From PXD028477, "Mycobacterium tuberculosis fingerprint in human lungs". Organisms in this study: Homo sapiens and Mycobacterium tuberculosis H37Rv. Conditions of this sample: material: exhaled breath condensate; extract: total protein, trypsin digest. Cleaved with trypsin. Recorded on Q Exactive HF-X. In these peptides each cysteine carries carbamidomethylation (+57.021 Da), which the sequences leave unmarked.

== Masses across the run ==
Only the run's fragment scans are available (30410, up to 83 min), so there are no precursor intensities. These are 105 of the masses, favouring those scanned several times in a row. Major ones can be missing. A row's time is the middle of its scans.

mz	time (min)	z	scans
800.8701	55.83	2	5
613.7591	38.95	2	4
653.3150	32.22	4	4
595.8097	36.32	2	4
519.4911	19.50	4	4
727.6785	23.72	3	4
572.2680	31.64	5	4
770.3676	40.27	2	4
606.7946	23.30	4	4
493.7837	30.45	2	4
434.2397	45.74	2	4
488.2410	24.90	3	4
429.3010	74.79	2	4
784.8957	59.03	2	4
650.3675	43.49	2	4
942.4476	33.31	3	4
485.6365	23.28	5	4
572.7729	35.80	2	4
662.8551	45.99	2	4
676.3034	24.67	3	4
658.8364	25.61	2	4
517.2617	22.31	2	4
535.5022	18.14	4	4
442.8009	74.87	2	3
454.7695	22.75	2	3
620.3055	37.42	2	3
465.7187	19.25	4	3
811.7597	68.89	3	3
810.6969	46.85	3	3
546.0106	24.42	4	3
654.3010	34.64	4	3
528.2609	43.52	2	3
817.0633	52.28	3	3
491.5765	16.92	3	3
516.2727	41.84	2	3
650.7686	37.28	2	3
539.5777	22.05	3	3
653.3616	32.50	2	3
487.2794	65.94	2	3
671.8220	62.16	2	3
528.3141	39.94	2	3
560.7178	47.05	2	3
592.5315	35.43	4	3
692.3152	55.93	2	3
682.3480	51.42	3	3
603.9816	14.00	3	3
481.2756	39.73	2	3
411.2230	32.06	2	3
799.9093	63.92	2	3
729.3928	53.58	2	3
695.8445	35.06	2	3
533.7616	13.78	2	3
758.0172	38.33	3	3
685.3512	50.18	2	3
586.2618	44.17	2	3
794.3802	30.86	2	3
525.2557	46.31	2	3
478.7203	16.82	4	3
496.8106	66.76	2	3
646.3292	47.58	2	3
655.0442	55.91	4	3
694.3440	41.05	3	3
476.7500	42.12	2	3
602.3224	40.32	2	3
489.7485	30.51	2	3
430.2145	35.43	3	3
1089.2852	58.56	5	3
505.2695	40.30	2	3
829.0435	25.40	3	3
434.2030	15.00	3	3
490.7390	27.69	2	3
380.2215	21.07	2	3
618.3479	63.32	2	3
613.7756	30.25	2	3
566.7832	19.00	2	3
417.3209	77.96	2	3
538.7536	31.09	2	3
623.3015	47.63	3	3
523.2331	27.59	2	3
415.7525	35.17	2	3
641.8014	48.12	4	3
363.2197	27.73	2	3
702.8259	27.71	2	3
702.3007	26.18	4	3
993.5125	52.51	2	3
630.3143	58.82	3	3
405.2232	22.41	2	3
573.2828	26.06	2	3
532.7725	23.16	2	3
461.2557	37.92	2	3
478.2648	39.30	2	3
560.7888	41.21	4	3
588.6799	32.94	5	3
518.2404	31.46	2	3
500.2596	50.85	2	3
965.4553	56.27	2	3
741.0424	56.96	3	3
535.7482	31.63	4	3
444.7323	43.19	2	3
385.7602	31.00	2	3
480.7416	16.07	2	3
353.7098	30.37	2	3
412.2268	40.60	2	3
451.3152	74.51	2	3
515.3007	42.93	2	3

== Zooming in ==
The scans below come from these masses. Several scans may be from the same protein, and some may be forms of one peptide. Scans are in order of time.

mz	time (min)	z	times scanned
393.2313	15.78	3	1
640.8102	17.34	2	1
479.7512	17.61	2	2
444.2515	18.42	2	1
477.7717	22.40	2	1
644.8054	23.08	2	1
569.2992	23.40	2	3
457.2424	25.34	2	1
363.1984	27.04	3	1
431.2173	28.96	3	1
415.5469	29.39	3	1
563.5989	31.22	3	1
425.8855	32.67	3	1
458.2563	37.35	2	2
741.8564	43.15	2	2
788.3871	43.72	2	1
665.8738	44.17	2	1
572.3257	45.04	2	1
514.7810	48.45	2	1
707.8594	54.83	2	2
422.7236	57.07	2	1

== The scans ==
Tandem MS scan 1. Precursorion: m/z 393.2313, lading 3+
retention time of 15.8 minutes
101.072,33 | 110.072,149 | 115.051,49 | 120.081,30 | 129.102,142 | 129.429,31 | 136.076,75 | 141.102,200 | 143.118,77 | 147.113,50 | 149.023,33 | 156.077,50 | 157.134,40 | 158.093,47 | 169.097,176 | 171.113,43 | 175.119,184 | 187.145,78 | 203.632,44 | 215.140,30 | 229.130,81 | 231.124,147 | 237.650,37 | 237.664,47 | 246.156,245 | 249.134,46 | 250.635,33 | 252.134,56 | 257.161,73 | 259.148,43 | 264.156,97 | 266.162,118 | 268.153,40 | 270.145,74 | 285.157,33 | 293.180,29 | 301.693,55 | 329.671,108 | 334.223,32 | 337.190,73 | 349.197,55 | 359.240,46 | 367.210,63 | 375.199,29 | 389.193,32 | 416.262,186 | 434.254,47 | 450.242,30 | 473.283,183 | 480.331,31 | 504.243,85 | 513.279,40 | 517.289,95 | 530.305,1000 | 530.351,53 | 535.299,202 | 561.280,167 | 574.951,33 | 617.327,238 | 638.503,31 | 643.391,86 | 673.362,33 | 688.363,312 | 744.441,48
Labelled peaks: 175.119 = y1+, 246.156 = y2+, 359.240 = y3+, 416.262 = y4+, 473.283 = y5+, 530.305 = y6+, 643.391 = y7+, 744.441 = y8+, 266.162 = b2+, 434.254 = b4+, 535.299 = b5+, 268.153 = b5++, 158.093 = y1-NH3+, 229.130 = y2-NH3+, 513.279 = y6-NH3+, 249.134 = b2-NH3+, 517.289 = b5-H2O+, 259.148 = b5-H2O++, 115.051 = GG internal, 141.102 = PA-CO internal, 143.118 = IG-CO internal, 169.097 = PA internal, 171.113 = IG internal, 187.145 = TI-CO internal, 215.140 = TI internal, 252.134 = PAT-H2O internal, 270.145 = PAT internal, 285.157 = IGGG internal, 110.072 = imm H
Candidate peptides:
1. KHPATIGGGIAR (very high, 99%)
From: Probable diacyglycerol O-acyltransferase tgs2 (tgs2, P9WKC7)

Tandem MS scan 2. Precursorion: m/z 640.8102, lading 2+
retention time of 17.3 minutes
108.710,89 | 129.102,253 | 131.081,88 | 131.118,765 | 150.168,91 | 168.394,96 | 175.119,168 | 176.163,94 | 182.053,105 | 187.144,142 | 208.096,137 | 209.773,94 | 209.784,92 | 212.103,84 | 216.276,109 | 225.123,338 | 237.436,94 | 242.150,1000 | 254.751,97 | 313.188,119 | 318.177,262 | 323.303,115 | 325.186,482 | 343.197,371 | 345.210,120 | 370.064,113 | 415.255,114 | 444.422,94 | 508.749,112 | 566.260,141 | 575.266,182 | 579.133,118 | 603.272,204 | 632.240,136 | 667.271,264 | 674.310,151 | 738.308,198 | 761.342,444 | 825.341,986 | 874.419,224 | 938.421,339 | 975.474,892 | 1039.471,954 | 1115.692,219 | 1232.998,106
Labelled peaks: 318.177 = y3+, 667.271 = y6+, 738.308 = y7+, 825.341 = y8+, 938.421 = y9+, 1039.471 = y10+, 242.150 = b2+, 343.197 = b3+, 129.102 = y1-H2O+, 603.272 = y6-CH4SO+, 674.310 = y7-CH4SO+, 761.342 = y8-CH4SO+, 975.474 = y10-CH4SO+, 575.266 = y11-H2O++, 225.123 = b2-NH3+, 325.186 = b3-H2O+
Candidate peptides:
1. IQTISASM[Oxidation]DGNK (very high, 99%)
From: Probable diacyglycerol O-acyltransferase tgs2 (tgs2, P9WKC7)

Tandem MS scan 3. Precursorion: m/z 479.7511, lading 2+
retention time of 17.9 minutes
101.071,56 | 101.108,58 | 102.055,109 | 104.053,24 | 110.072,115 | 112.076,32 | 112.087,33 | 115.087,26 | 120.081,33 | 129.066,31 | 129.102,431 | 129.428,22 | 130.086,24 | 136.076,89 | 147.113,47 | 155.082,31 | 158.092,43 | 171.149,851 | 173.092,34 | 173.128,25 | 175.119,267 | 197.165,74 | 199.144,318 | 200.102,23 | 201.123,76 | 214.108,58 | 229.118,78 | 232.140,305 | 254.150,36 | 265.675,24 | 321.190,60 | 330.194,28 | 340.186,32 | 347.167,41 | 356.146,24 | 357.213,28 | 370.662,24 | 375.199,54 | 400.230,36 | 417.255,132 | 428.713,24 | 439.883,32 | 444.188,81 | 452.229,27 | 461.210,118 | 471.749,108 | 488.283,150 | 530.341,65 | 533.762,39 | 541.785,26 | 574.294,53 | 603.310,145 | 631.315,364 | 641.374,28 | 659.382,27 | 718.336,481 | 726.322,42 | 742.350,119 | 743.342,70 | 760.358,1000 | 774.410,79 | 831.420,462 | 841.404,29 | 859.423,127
Labelled peaks: 175.119 = y1+, 232.140 = y2+, 347.167 = y3+, 461.210 = y4+, 574.294 = y5+, 631.315 = y6+, 760.358 = y7+, 859.423 = y8+, 199.144 = b2+, 158.092 = y1-NH3+, 444.188 = y4-NH3+, 742.350 = y7-H2O+, 171.149 = a2+, 201.123 = VE-CO internal, 229.118 = VE internal, 102.055 = imm E, 112.087 = imm R-NH3
Candidate peptides:
1. VVEGLNDGR (very high, 99%)
From: Probable diacyglycerol O-acyltransferase tgs2 (tgs2, P9WKC7)

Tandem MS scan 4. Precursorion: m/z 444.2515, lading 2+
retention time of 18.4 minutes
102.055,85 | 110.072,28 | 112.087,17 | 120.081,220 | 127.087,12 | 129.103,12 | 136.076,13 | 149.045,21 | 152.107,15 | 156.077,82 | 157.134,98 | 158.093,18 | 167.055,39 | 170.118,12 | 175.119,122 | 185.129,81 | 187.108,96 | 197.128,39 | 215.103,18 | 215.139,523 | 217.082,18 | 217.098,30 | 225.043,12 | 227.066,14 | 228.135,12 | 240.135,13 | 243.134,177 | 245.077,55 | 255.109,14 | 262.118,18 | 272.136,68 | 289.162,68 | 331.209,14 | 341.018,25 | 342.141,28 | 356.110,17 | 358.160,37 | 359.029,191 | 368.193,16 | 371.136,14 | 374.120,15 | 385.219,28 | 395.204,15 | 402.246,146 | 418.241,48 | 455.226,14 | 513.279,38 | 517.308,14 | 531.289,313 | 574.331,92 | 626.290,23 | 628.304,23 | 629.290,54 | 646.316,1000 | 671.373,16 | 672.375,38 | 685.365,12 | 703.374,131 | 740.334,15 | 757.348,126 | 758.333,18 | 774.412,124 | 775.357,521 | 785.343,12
Labelled peaks: 175.119 = y1+, 331.209 = y3+, 418.241 = y4+, 517.308 = y5+, 574.331 = y6+, 703.374 = y7+, 774.412 = y8+, 185.129 = b2+, 158.093 = y1-NH3+, 685.365 = y7-H2O+, 157.134 = a2+, 102.055 = imm E, 112.087 = imm R-NH3
Candidate peptides:
1. IAEGVSGVR (high, 90%)
From: Medium/long-chain-fatty-acid--[acyl-carrier-protein] ligase FadD10 (fadD10, P9WQ55)

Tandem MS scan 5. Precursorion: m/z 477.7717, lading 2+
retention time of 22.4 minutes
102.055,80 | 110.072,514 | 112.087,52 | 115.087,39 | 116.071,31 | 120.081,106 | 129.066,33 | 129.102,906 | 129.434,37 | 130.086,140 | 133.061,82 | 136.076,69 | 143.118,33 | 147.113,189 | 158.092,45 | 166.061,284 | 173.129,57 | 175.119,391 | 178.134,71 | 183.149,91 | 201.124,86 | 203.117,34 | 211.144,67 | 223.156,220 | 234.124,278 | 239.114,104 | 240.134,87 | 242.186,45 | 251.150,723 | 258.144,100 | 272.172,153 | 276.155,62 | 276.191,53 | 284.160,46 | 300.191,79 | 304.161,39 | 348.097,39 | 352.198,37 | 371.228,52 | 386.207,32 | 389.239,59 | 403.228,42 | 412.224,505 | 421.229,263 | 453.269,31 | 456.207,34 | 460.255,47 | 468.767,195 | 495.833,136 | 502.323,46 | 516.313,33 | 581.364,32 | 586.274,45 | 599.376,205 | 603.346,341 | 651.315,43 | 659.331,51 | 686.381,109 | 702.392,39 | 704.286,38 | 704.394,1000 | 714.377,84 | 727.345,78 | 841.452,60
Labelled peaks: 175.119 = y1+, 403.228 = y3+, 516.313 = y4+, 603.346 = y5+, 704.394 = y6+, 841.452 = y7+, 421.229 = y7++, 251.150 = b2+, 352.198 = b3+, 158.092 = y1-NH3+, 386.207 = y3-NH3+, 686.381 = y6-H2O+, 412.224 = y7-H2O++, 223.156 = a2+, 468.767 = p-H2O++, 173.129 = SL-CO internal, 201.124 = SL internal, 239.114 = HT internal, 110.072 = imm H, 112.087 = imm R-NH3
Candidate peptides:
1. LHTSLLDR (very high, 99%)
From: Probable diacyglycerol O-acyltransferase tgs2 (tgs2, P9WKC7)

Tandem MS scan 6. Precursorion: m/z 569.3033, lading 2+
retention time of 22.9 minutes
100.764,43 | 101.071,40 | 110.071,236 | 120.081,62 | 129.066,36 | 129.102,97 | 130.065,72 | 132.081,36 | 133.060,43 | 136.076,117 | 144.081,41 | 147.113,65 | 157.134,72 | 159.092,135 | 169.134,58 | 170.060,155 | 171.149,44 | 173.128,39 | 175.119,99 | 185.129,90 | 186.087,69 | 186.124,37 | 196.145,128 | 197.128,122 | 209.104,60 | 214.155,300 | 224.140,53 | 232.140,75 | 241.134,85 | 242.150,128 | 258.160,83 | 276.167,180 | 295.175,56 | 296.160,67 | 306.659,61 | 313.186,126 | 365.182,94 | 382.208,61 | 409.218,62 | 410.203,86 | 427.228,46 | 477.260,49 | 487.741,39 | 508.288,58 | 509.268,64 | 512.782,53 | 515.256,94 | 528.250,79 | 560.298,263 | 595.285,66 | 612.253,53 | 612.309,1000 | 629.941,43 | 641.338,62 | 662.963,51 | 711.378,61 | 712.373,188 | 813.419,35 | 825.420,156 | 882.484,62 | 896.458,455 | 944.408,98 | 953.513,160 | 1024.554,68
Labelled peaks: 175.119 = y1+, 232.140 = y2+, 515.256 = y5+, 612.309 = y6+, 306.659 = y6++, 711.378 = y7+, 825.420 = y8+, 896.458 = y9+, 242.150 = b2+, 313.186 = b3+, 427.228 = b4+, 595.285 = y6-NH3+, 224.140 = b2-H2O+, 295.175 = b3-H2O+, 296.160 = b3-NH3+, 409.218 = b4-H2O+, 410.203 = b4-NH3+, 508.288 = b5-H2O+, 509.268 = b5-NH3+, 101.071 = a1+, 214.155 = a2+, 560.298 = p-H2O++, 169.134 = VP-CO internal, 186.087 = AN internal, 197.128 = VP internal, 382.208 = ANVP internal
Candidate peptides:
1. QIANVPGPEGR (very high, 99%)
From: Probable sugar transferase (Rv1516c, P71795)
Likely co-fragmented peptide: IAAGIALHDTR (2+), giving 185.129 = b2+, 276.167 = y2+, 528.250 = y4+, 641.338 = y5+, 712.373 = y6+, 882.484 = y8+, 953.513 = y9+, 1024.554 = y10+

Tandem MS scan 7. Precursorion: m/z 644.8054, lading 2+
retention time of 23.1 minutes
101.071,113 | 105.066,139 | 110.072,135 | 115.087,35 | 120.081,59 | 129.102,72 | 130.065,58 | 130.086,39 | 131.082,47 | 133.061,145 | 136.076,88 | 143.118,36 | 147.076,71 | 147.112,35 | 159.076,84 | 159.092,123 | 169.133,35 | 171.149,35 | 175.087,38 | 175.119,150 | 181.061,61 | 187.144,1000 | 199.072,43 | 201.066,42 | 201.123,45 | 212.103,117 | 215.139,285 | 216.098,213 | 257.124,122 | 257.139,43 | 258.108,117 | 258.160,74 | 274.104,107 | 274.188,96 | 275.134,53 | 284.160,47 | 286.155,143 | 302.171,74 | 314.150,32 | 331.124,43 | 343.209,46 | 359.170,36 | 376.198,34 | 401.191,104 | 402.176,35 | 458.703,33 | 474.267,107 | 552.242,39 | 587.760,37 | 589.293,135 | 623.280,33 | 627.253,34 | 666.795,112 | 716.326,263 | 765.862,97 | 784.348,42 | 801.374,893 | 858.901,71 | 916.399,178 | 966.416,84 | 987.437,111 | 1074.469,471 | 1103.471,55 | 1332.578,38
Labelled peaks: 175.119 = y1+, 274.188 = y2+, 474.267 = y4+, 589.293 = y5+, 801.374 = y7+, 401.191 = y7++, 916.399 = y8+, 458.703 = y8++, 987.437 = y9+, 1074.469 = y10+, 215.139 = b2+, 302.171 = b3+, 784.348 = y7-NH3+, 284.160 = b3-H2O+, 187.144 = a2+, 131.082 = SA-CO internal, 159.076 = SA internal, 201.123 = LS internal, 274.104 = SAD internal
Candidate peptides:
1. TLSADPDDAEVR (very high, 99%)
From: Probable diacyglycerol O-acyltransferase tgs2 (tgs2, P9WKC7)

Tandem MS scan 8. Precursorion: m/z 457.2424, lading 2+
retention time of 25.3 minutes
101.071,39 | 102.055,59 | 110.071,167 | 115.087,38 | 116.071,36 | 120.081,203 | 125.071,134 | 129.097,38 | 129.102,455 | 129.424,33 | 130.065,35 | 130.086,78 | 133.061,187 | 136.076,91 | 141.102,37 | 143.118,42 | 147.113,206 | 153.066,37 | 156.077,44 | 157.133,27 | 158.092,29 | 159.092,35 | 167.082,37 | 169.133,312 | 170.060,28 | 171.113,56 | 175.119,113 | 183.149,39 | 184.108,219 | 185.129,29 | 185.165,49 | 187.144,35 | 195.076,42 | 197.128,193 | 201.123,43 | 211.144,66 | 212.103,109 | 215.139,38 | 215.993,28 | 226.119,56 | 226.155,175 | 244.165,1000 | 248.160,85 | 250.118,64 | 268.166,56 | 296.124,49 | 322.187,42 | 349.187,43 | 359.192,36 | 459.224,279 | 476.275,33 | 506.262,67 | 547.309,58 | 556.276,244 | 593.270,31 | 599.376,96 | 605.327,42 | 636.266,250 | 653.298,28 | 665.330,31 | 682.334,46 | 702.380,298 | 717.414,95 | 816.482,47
Labelled peaks: 147.113 = y1+, 244.165 = y2+, 359.192 = y3+, 506.262 = y4+, 605.327 = y5+, 702.380 = y6+, 212.103 = b2+, 129.102 = y1-H2O+, 130.086 = y1-NH3+, 226.155 = y2-H2O+, 195.076 = b2-NH3+, 653.298 = b6-NH3+, 184.108 = a2+, 459.224 = PVFD internal, 556.276 = PPVFD internal, 120.081 = imm F
Candidate peptides:
1. NPPVFDPK (very high, 99%)
From: Broad-specificity linear acyl-CoA dehydrogenase FadE5 (fadE5, O53666)

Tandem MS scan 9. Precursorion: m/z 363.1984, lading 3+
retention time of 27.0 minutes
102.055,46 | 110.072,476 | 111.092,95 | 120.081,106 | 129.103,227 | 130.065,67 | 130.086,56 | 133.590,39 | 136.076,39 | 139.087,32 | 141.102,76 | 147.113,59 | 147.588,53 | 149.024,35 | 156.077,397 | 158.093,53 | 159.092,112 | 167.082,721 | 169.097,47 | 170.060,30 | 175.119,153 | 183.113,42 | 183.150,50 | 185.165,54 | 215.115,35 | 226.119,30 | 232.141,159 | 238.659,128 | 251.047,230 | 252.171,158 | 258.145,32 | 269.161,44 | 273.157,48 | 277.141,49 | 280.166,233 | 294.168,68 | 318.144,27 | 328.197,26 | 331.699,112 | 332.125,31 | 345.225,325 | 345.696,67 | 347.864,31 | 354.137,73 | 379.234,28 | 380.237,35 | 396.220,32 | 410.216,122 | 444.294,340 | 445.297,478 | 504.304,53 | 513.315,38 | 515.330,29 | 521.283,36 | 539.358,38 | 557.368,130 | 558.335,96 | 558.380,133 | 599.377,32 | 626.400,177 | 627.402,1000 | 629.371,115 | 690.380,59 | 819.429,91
Labelled peaks: 156.077 = y1+, 269.161 = y2+, 294.168 = b2+, 147.588 = b2++, 504.304 = b4+, 690.380 = b5+, 345.696 = b5++, 819.429 = b6+, 410.216 = b6++, 277.141 = b2-NH3+, 102.055 = imm E, 110.072 = imm H, 159.092 = imm W
Candidate peptides:
1. HRPLWELH (high, 95%)
From: Probable diacyglycerol O-acyltransferase tgs2 (tgs2, P9WKC7)

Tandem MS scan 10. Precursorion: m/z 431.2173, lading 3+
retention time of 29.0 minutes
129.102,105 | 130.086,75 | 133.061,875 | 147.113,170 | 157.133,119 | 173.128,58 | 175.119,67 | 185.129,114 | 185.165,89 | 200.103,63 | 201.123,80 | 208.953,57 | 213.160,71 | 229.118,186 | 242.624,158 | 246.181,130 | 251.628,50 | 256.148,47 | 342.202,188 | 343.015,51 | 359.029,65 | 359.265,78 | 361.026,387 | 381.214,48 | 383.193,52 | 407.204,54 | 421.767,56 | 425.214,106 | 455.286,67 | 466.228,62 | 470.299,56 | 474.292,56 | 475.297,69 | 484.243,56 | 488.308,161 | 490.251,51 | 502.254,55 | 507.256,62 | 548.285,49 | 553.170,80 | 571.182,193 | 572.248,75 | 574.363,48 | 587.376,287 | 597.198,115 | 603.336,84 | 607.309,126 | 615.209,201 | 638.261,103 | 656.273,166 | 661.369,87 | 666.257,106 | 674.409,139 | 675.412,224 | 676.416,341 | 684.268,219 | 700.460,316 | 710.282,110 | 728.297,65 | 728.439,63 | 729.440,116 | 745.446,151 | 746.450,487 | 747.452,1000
Labelled peaks: 147.113 = y1+, 381.214 = y3+, 607.309 = y5+, 425.214 = b4+, 572.248 = b5+, 129.102 = y1-H2O+, 130.086 = y1-NH3+, 407.204 = b4-H2O+
Candidate peptides:
1. THSVM[Oxidation]LPESFK (high, 90%)
From: Broad-specificity linear acyl-CoA dehydrogenase FadE5 (fadE5, O53666)

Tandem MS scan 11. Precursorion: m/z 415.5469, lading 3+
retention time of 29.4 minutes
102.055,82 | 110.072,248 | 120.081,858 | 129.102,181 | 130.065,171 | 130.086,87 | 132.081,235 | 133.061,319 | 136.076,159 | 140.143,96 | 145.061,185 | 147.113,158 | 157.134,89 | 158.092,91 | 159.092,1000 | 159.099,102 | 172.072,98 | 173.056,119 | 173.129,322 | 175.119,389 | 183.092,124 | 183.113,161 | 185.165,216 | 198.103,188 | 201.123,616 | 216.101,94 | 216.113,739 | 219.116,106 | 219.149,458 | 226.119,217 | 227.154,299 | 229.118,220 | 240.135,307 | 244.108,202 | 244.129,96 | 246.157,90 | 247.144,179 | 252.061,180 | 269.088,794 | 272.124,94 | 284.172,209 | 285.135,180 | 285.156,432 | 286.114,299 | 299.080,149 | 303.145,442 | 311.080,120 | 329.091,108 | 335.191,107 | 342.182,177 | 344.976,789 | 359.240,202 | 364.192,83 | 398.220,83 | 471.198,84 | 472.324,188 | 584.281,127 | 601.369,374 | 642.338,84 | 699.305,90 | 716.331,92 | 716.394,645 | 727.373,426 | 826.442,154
Labelled peaks: 147.113 = y1+, 284.172 = y2+, 727.373 = y6+, 364.192 = y6++, 826.442 = y7+, 173.056 = b2+, 272.124 = b3+, 129.102 = y1-H2O+, 130.086 = y1-NH3+, 198.103 = y3-H2O++, 716.331 = b7-NH3+, 145.061 = a2+, 244.129 = a3+, 102.055 = imm E, 110.072 = imm H, 120.081 = imm F
Candidate peptides:
1. N[Deamidated]GVFVTNVEHK (moderate, 75%)
From: Broad-specificity linear acyl-CoA dehydrogenase FadE5 (fadE5, O53666), if the peptide is right

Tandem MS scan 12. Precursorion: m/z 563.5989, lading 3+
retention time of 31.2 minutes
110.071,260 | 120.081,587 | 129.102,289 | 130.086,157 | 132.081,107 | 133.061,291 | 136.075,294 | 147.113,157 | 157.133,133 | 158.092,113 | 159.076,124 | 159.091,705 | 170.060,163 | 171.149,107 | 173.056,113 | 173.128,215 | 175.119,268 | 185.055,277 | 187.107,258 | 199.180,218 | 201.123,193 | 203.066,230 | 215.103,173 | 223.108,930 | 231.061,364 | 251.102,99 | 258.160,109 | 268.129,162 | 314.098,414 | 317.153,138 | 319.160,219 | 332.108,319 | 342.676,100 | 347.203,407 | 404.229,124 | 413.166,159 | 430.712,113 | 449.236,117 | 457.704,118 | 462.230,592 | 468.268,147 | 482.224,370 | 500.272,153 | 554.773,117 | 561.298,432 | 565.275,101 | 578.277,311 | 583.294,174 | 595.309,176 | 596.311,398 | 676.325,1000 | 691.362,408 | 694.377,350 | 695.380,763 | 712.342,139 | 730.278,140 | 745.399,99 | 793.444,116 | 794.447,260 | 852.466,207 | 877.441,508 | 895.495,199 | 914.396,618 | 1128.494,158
Labelled peaks: 175.119 = y1+, 347.203 = y3+, 462.230 = y4+, 561.298 = y5+, 676.325 = y6+, 565.275 = b6+, 712.342 = b7+, 914.396 = b9+, 457.704 = b9++, 1128.494 = b11+, 158.092 = y1-NH3+, 223.108 = y4-NH3++, 157.133 = a2+, 110.071 = imm H, 120.081 = imm F
Candidate peptides:
1. ALGHGEFSDVDVDTAR (very high, 99%)
From: Broad-specificity linear acyl-CoA dehydrogenase FadE5 (fadE5, O53666)
Likely co-fragmented peptide: DDTVVIYGDK (2+), giving 147.113 = y1+, 231.061 = b2+, 319.160 = y3+, 332.108 = b3+, 482.224 = y4+, 595.309 = y5+, 694.377 = y6+, 793.444 = y7+

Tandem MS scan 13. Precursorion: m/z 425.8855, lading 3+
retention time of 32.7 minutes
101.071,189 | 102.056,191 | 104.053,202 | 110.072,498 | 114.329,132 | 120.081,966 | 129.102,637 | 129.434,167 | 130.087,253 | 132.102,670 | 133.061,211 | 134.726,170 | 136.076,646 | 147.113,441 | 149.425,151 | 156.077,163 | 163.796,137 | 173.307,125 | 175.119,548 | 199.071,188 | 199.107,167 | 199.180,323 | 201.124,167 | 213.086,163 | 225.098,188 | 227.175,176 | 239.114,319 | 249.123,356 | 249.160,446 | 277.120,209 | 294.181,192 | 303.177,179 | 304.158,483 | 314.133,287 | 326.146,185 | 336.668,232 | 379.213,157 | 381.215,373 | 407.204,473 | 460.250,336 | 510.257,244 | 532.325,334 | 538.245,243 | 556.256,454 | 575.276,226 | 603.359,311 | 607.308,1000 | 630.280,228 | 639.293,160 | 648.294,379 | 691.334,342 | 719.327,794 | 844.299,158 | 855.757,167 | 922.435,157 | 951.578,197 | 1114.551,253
Relative to scan 10, the neutral mass is about 16.00 Da lighter. Recurring here: that scan's y1+, y3+ and y5+. Shifted by that mass: scan 10's b5+ to 556.256.
Labelled peaks: 147.113 = y1+, 294.181 = y2+, 381.215 = y3+, 510.257 = y4+, 607.308 = y5+, 304.158 = y5++, 239.114 = b2+, 326.146 = b3+, 556.256 = b5+, 129.102 = y1-H2O+, 130.087 = y1-NH3+, 407.204 = b4-H2O+, 538.245 = b5-H2O+, 314.133 = PES internal, 102.056 = imm E, 104.053 = imm M, 110.072 = imm H, 120.081 = imm F
Candidate peptides:
1. THSVMLPESFK (very high, 99%)
From: Broad-specificity linear acyl-CoA dehydrogenase FadE5 (fadE5, O53666)

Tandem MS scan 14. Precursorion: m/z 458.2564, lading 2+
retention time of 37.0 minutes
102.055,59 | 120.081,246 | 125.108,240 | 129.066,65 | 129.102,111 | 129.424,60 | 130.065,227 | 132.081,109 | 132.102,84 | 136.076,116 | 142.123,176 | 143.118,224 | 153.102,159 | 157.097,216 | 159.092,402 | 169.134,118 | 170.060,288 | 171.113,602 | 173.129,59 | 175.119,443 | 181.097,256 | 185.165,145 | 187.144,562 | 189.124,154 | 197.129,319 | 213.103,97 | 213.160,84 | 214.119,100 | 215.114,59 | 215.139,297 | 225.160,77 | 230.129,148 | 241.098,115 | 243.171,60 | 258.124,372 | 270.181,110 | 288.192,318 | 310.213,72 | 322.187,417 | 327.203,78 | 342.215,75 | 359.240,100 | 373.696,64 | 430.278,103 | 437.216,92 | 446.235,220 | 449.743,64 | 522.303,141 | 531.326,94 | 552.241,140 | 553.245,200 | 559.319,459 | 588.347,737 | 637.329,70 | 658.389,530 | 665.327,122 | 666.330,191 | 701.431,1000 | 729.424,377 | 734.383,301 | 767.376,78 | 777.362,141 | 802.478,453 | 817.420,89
Labelled peaks: 175.119 = y1+, 446.235 = y4+, 559.319 = y5+, 658.389 = y6+, 729.424 = y7+, 258.124 = b2+, 230.129 = a2+, 449.743 = p-NH3++, 102.055 = imm E, 159.092 = imm W
Candidate peptides:
1. WAVLAAER (very high, 99%)
From: Broad-specificity linear acyl-CoA dehydrogenase FadE5 (fadE5, O53666)
Likely co-fragmented peptide: ITLGTALAR (2+), giving 215.139 = b2+, 359.240 = y3+, 430.278 = y4+, 531.326 = y5+, 588.347 = y6+, 701.431 = y7+, 802.478 = y8+

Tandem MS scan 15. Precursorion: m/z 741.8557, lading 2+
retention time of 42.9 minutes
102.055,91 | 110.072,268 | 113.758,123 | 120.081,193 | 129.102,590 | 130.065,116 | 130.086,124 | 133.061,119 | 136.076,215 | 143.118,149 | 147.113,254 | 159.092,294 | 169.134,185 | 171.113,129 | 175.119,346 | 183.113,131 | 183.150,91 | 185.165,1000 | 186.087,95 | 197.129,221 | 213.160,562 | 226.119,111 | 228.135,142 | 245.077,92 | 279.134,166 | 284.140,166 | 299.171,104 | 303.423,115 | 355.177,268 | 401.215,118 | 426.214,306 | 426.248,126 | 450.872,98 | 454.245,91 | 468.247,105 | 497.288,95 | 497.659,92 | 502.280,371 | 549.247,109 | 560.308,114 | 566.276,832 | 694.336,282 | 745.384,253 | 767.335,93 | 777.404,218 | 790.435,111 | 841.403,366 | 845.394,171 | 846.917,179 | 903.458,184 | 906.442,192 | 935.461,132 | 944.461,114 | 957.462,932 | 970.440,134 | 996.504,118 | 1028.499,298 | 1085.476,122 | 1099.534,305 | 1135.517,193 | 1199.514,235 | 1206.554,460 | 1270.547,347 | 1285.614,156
Labelled peaks: 175.119 = y1+, 566.276 = y4+, 694.336 = y5+, 841.403 = y6+, 970.440 = y7+, 1085.476 = y8+, 1199.514 = y9+, 1270.547 = y10+, 213.160 = b2+, 502.280 = y4-CH4SO+, 549.247 = y4-NH3+, 777.404 = y6-CH4SO+, 906.442 = y7-CH4SO+, 1135.517 = y9-CH4SO+, 1206.554 = y10-CH4SO+, 185.165 = a2+, 102.055 = imm E, 120.081 = imm F
Candidate peptides:
1. LVANDEFQPM[Oxidation]FR (very high, 99%)
From: Probable diacyglycerol O-acyltransferase tgs2 (tgs2, P9WKC7)

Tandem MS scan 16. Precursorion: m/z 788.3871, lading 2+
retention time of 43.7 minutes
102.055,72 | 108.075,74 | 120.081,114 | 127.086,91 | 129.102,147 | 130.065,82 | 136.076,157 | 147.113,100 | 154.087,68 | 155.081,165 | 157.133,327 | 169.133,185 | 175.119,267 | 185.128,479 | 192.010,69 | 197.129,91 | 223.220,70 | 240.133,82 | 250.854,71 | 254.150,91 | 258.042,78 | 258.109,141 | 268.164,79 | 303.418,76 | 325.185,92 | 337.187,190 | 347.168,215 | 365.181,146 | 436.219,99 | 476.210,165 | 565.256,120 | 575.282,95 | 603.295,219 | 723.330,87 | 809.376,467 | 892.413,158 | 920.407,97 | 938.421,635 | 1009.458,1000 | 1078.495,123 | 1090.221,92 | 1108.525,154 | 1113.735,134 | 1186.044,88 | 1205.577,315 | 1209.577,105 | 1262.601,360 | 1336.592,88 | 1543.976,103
Labelled peaks: 175.119 = y1+, 347.168 = y3+, 476.210 = y4+, 575.282 = y5+, 809.376 = y7+, 938.421 = y8+, 1009.458 = y9+, 1108.525 = y10+, 1205.577 = y11+, 603.295 = y11++, 1262.601 = y12+, 185.128 = b2+, 920.407 = y8-H2O+, 723.330 = y14-NH3++, 157.133 = a2+, 127.086 = GP-CO internal, 155.081 = GP internal, 169.133 = PV-CO internal, 197.129 = PV internal, 254.150 = GPV internal, 258.109 = AEG internal, 268.164 = PVA internal, 325.185 = GPVA internal, 102.055 = imm E, 120.081 = imm F
Candidate peptides:
1. LAEGPVAESFVEGDR (very high, 99%)
From: Broad-specificity linear acyl-CoA dehydrogenase FadE5 (fadE5, O53666)

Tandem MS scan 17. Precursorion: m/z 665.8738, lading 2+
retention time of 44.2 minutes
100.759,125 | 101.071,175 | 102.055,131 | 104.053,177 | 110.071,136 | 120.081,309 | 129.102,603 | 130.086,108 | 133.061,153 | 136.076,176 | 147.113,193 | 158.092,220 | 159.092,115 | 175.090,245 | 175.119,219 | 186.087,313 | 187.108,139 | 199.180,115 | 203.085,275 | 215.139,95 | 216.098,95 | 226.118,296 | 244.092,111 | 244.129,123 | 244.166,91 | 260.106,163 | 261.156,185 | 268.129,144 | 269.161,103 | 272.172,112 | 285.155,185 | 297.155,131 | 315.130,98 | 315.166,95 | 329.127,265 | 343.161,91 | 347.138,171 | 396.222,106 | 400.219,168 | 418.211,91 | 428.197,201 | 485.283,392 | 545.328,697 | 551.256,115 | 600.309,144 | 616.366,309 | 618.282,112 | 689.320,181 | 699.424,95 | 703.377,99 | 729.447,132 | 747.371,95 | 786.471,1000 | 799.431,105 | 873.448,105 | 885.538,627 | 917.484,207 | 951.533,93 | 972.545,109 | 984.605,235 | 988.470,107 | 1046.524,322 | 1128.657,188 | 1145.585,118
Labelled peaks: 147.113 = y1+, 545.328 = y5+, 616.366 = y6+, 729.447 = y7+, 786.471 = y8+, 885.538 = y9+, 984.605 = y10+, 1128.657 = y12+, 203.085 = b2+, 260.106 = b3+, 347.138 = b4+, 129.102 = y1-H2O+, 130.086 = y1-NH3+, 329.127 = b4-H2O+, 428.197 = b5-H2O+, 175.090 = a2+, 216.098 = AGS internal, 226.118 = GSV-H2O internal, 244.129 = GSV internal, 315.166 = AGSV internal, 104.053 = imm M
Candidate peptides:
1. MAGSVVGLAPSTLK (very high, 99%)
From: Probable diacyglycerol O-acyltransferase tgs2 (tgs2, P9WKC7)

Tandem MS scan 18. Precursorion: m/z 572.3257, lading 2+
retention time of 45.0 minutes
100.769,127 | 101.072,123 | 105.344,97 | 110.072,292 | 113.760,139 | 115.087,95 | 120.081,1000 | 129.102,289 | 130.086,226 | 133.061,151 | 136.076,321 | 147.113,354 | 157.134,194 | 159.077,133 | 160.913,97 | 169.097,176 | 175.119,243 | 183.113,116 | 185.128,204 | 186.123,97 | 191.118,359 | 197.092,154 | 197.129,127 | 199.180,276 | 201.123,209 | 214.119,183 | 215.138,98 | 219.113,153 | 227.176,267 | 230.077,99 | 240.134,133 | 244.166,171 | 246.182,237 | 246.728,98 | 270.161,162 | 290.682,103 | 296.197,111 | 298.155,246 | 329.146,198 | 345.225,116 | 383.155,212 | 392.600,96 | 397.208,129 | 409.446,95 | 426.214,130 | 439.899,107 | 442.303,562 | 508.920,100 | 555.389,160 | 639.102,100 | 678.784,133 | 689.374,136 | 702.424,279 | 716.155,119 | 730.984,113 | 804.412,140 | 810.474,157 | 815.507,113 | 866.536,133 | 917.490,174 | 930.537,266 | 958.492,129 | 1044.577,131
Labelled peaks: 147.113 = y1+, 246.182 = y2+, 442.303 = y4+, 555.389 = y5+, 702.424 = y6+, 815.507 = y7+, 930.537 = y8+, 1044.577 = y9+, 214.119 = b2+, 329.146 = b3+, 129.102 = y1-H2O+, 130.086 = y1-NH3+, 866.536 = y8-CH4SO+, 197.092 = b2-NH3+, 186.123 = a2+, 296.197 = PVV internal
Candidate peptides:
1. VNDLM[Oxidation]LPVVK (very high, 99%)
From: Broad-specificity linear acyl-CoA dehydrogenase FadE5 (fadE5, O53666)

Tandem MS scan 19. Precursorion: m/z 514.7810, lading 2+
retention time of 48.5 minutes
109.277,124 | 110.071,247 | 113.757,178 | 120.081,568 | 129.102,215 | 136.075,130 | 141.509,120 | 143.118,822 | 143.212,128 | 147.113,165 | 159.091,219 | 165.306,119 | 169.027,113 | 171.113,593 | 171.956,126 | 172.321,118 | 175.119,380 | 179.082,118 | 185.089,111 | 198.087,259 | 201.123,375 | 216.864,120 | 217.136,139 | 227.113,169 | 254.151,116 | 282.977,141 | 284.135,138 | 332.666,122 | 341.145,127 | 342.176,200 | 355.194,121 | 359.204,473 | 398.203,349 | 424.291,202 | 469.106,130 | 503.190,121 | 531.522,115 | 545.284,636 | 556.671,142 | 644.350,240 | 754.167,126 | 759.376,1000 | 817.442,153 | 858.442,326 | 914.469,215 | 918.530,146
Labelled peaks: 175.119 = y1+, 359.204 = y3+, 545.284 = y4+, 644.350 = y5+, 759.376 = y6+, 858.442 = y7+, 171.113 = b2+, 342.176 = y3-NH3+, 143.118 = a2+, 159.091 = imm W
Candidate peptides:
1. GLVDVWPSR (very high, 99%)
From: Probable sugar transferase (Rv1516c, P71795)

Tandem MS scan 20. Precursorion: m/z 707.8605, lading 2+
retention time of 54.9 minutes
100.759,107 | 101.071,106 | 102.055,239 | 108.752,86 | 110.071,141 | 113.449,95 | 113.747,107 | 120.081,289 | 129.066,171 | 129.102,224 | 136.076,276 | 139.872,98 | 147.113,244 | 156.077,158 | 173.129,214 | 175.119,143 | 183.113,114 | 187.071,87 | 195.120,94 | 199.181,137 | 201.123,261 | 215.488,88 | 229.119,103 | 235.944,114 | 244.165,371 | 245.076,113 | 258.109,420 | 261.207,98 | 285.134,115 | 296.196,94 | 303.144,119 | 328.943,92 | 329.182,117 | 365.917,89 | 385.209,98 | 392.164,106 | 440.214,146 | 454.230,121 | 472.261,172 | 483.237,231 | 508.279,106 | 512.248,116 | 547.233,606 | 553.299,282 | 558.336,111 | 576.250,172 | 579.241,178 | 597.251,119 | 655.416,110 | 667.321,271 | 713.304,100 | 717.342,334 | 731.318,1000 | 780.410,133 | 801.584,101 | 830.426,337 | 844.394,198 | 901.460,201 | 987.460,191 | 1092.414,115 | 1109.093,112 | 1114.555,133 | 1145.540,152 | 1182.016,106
Labelled peaks: 147.113 = y1+, 244.165 = y2+, 472.261 = y4+, 717.342 = y7+, 830.426 = y8+, 901.460 = y9+, 1145.540 = y11+, 385.209 = b4+, 129.102 = a2+, 102.055 = imm E
Candidate peptides:
1. VGIDEALGGMPMPK (very high, 99%)
From: Broad-specificity linear acyl-CoA dehydrogenase FadE5 (fadE5, O53666)

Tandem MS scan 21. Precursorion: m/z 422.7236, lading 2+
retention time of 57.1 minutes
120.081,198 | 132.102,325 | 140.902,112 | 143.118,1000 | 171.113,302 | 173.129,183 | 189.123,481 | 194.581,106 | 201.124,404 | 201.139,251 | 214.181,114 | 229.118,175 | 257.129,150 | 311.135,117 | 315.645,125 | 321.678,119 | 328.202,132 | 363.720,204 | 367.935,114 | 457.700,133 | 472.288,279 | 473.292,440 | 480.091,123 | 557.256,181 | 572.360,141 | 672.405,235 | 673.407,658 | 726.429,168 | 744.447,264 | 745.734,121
Labelled peaks: 132.102 = y1+, 189.123 = y2+, 229.118 = b2+, 557.256 = b5+, 171.113 = y2-H2O+, 201.124 = a2+
Candidate peptides:
1. DLEQAVGI (very high, 98%)
From: Probable diacyglycerol O-acyltransferase tgs2 (tgs2, P9WKC7)

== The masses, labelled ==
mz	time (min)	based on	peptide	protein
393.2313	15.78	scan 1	KHPATIGGGIAR	tgs2
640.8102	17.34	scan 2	IQTISASM[Oxidation]DGNK	tgs2
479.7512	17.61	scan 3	VVEGLNDGR	tgs2
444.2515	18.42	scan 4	IAEGVSGVR	fadD10
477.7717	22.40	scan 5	LHTSLLDR	tgs2
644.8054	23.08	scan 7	TLSADPDDAEVR	tgs2
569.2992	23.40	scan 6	QIANVPGPEGR	Probable sugar transferase (P71795)
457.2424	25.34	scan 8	NPPVFDPK	fadE5
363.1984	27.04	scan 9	HRPLWELH	tgs2
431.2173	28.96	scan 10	THSVM[Oxidation]LPESFK	fadE5
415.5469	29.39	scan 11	N[Deamidated]GVFVTNVEHK (uncertain)	fadE5, if the peptide is right
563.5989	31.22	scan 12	ALGHGEFSDVDVDTAR	fadE5
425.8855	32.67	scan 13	THSVMLPESFK	fadE5
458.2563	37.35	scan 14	WAVLAAER	fadE5
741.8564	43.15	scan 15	LVANDEFQPM[Oxidation]FR	tgs2
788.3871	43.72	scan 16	LAEGPVAESFVEGDR	fadE5
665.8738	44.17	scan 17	MAGSVVGLAPSTLK	tgs2
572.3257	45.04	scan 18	VNDLM[Oxidation]LPVVK	fadE5
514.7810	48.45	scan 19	GLVDVWPSR	Probable sugar transferase (P71795)
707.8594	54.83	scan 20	VGIDEALGGMPMPK	fadE5
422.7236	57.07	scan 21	DLEQAVGI	tgs2

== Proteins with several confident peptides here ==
- Scans 1, 2, 3, 5, 7, 9, 15, 17 and 21: 9 peptides of Probable diacyglycerol O-acyltransferase tgs2 (tgs2, P9WKC7). These scans cover residues 47-70, 106-130, 154-165, 192-205, 324-335 and 447-454 of its 454 residues.
- Scans 6 and 19: 2 peptides of Probable sugar transferase (Rv1516c, P71795). These scans cover residues 266-276 and 321-329 of its 336 residues.
- Scans 8, 10, 12, 13, 14, 16, 18 and 20: 7 peptides of Broad-specificity linear acyl-CoA dehydrogenase FadE5 (fadE5, O53666). These scans cover residues 24-39, 48-81, 95-108, 149-156 and 395-404 of its 611 residues. Scan 11 may belong here too.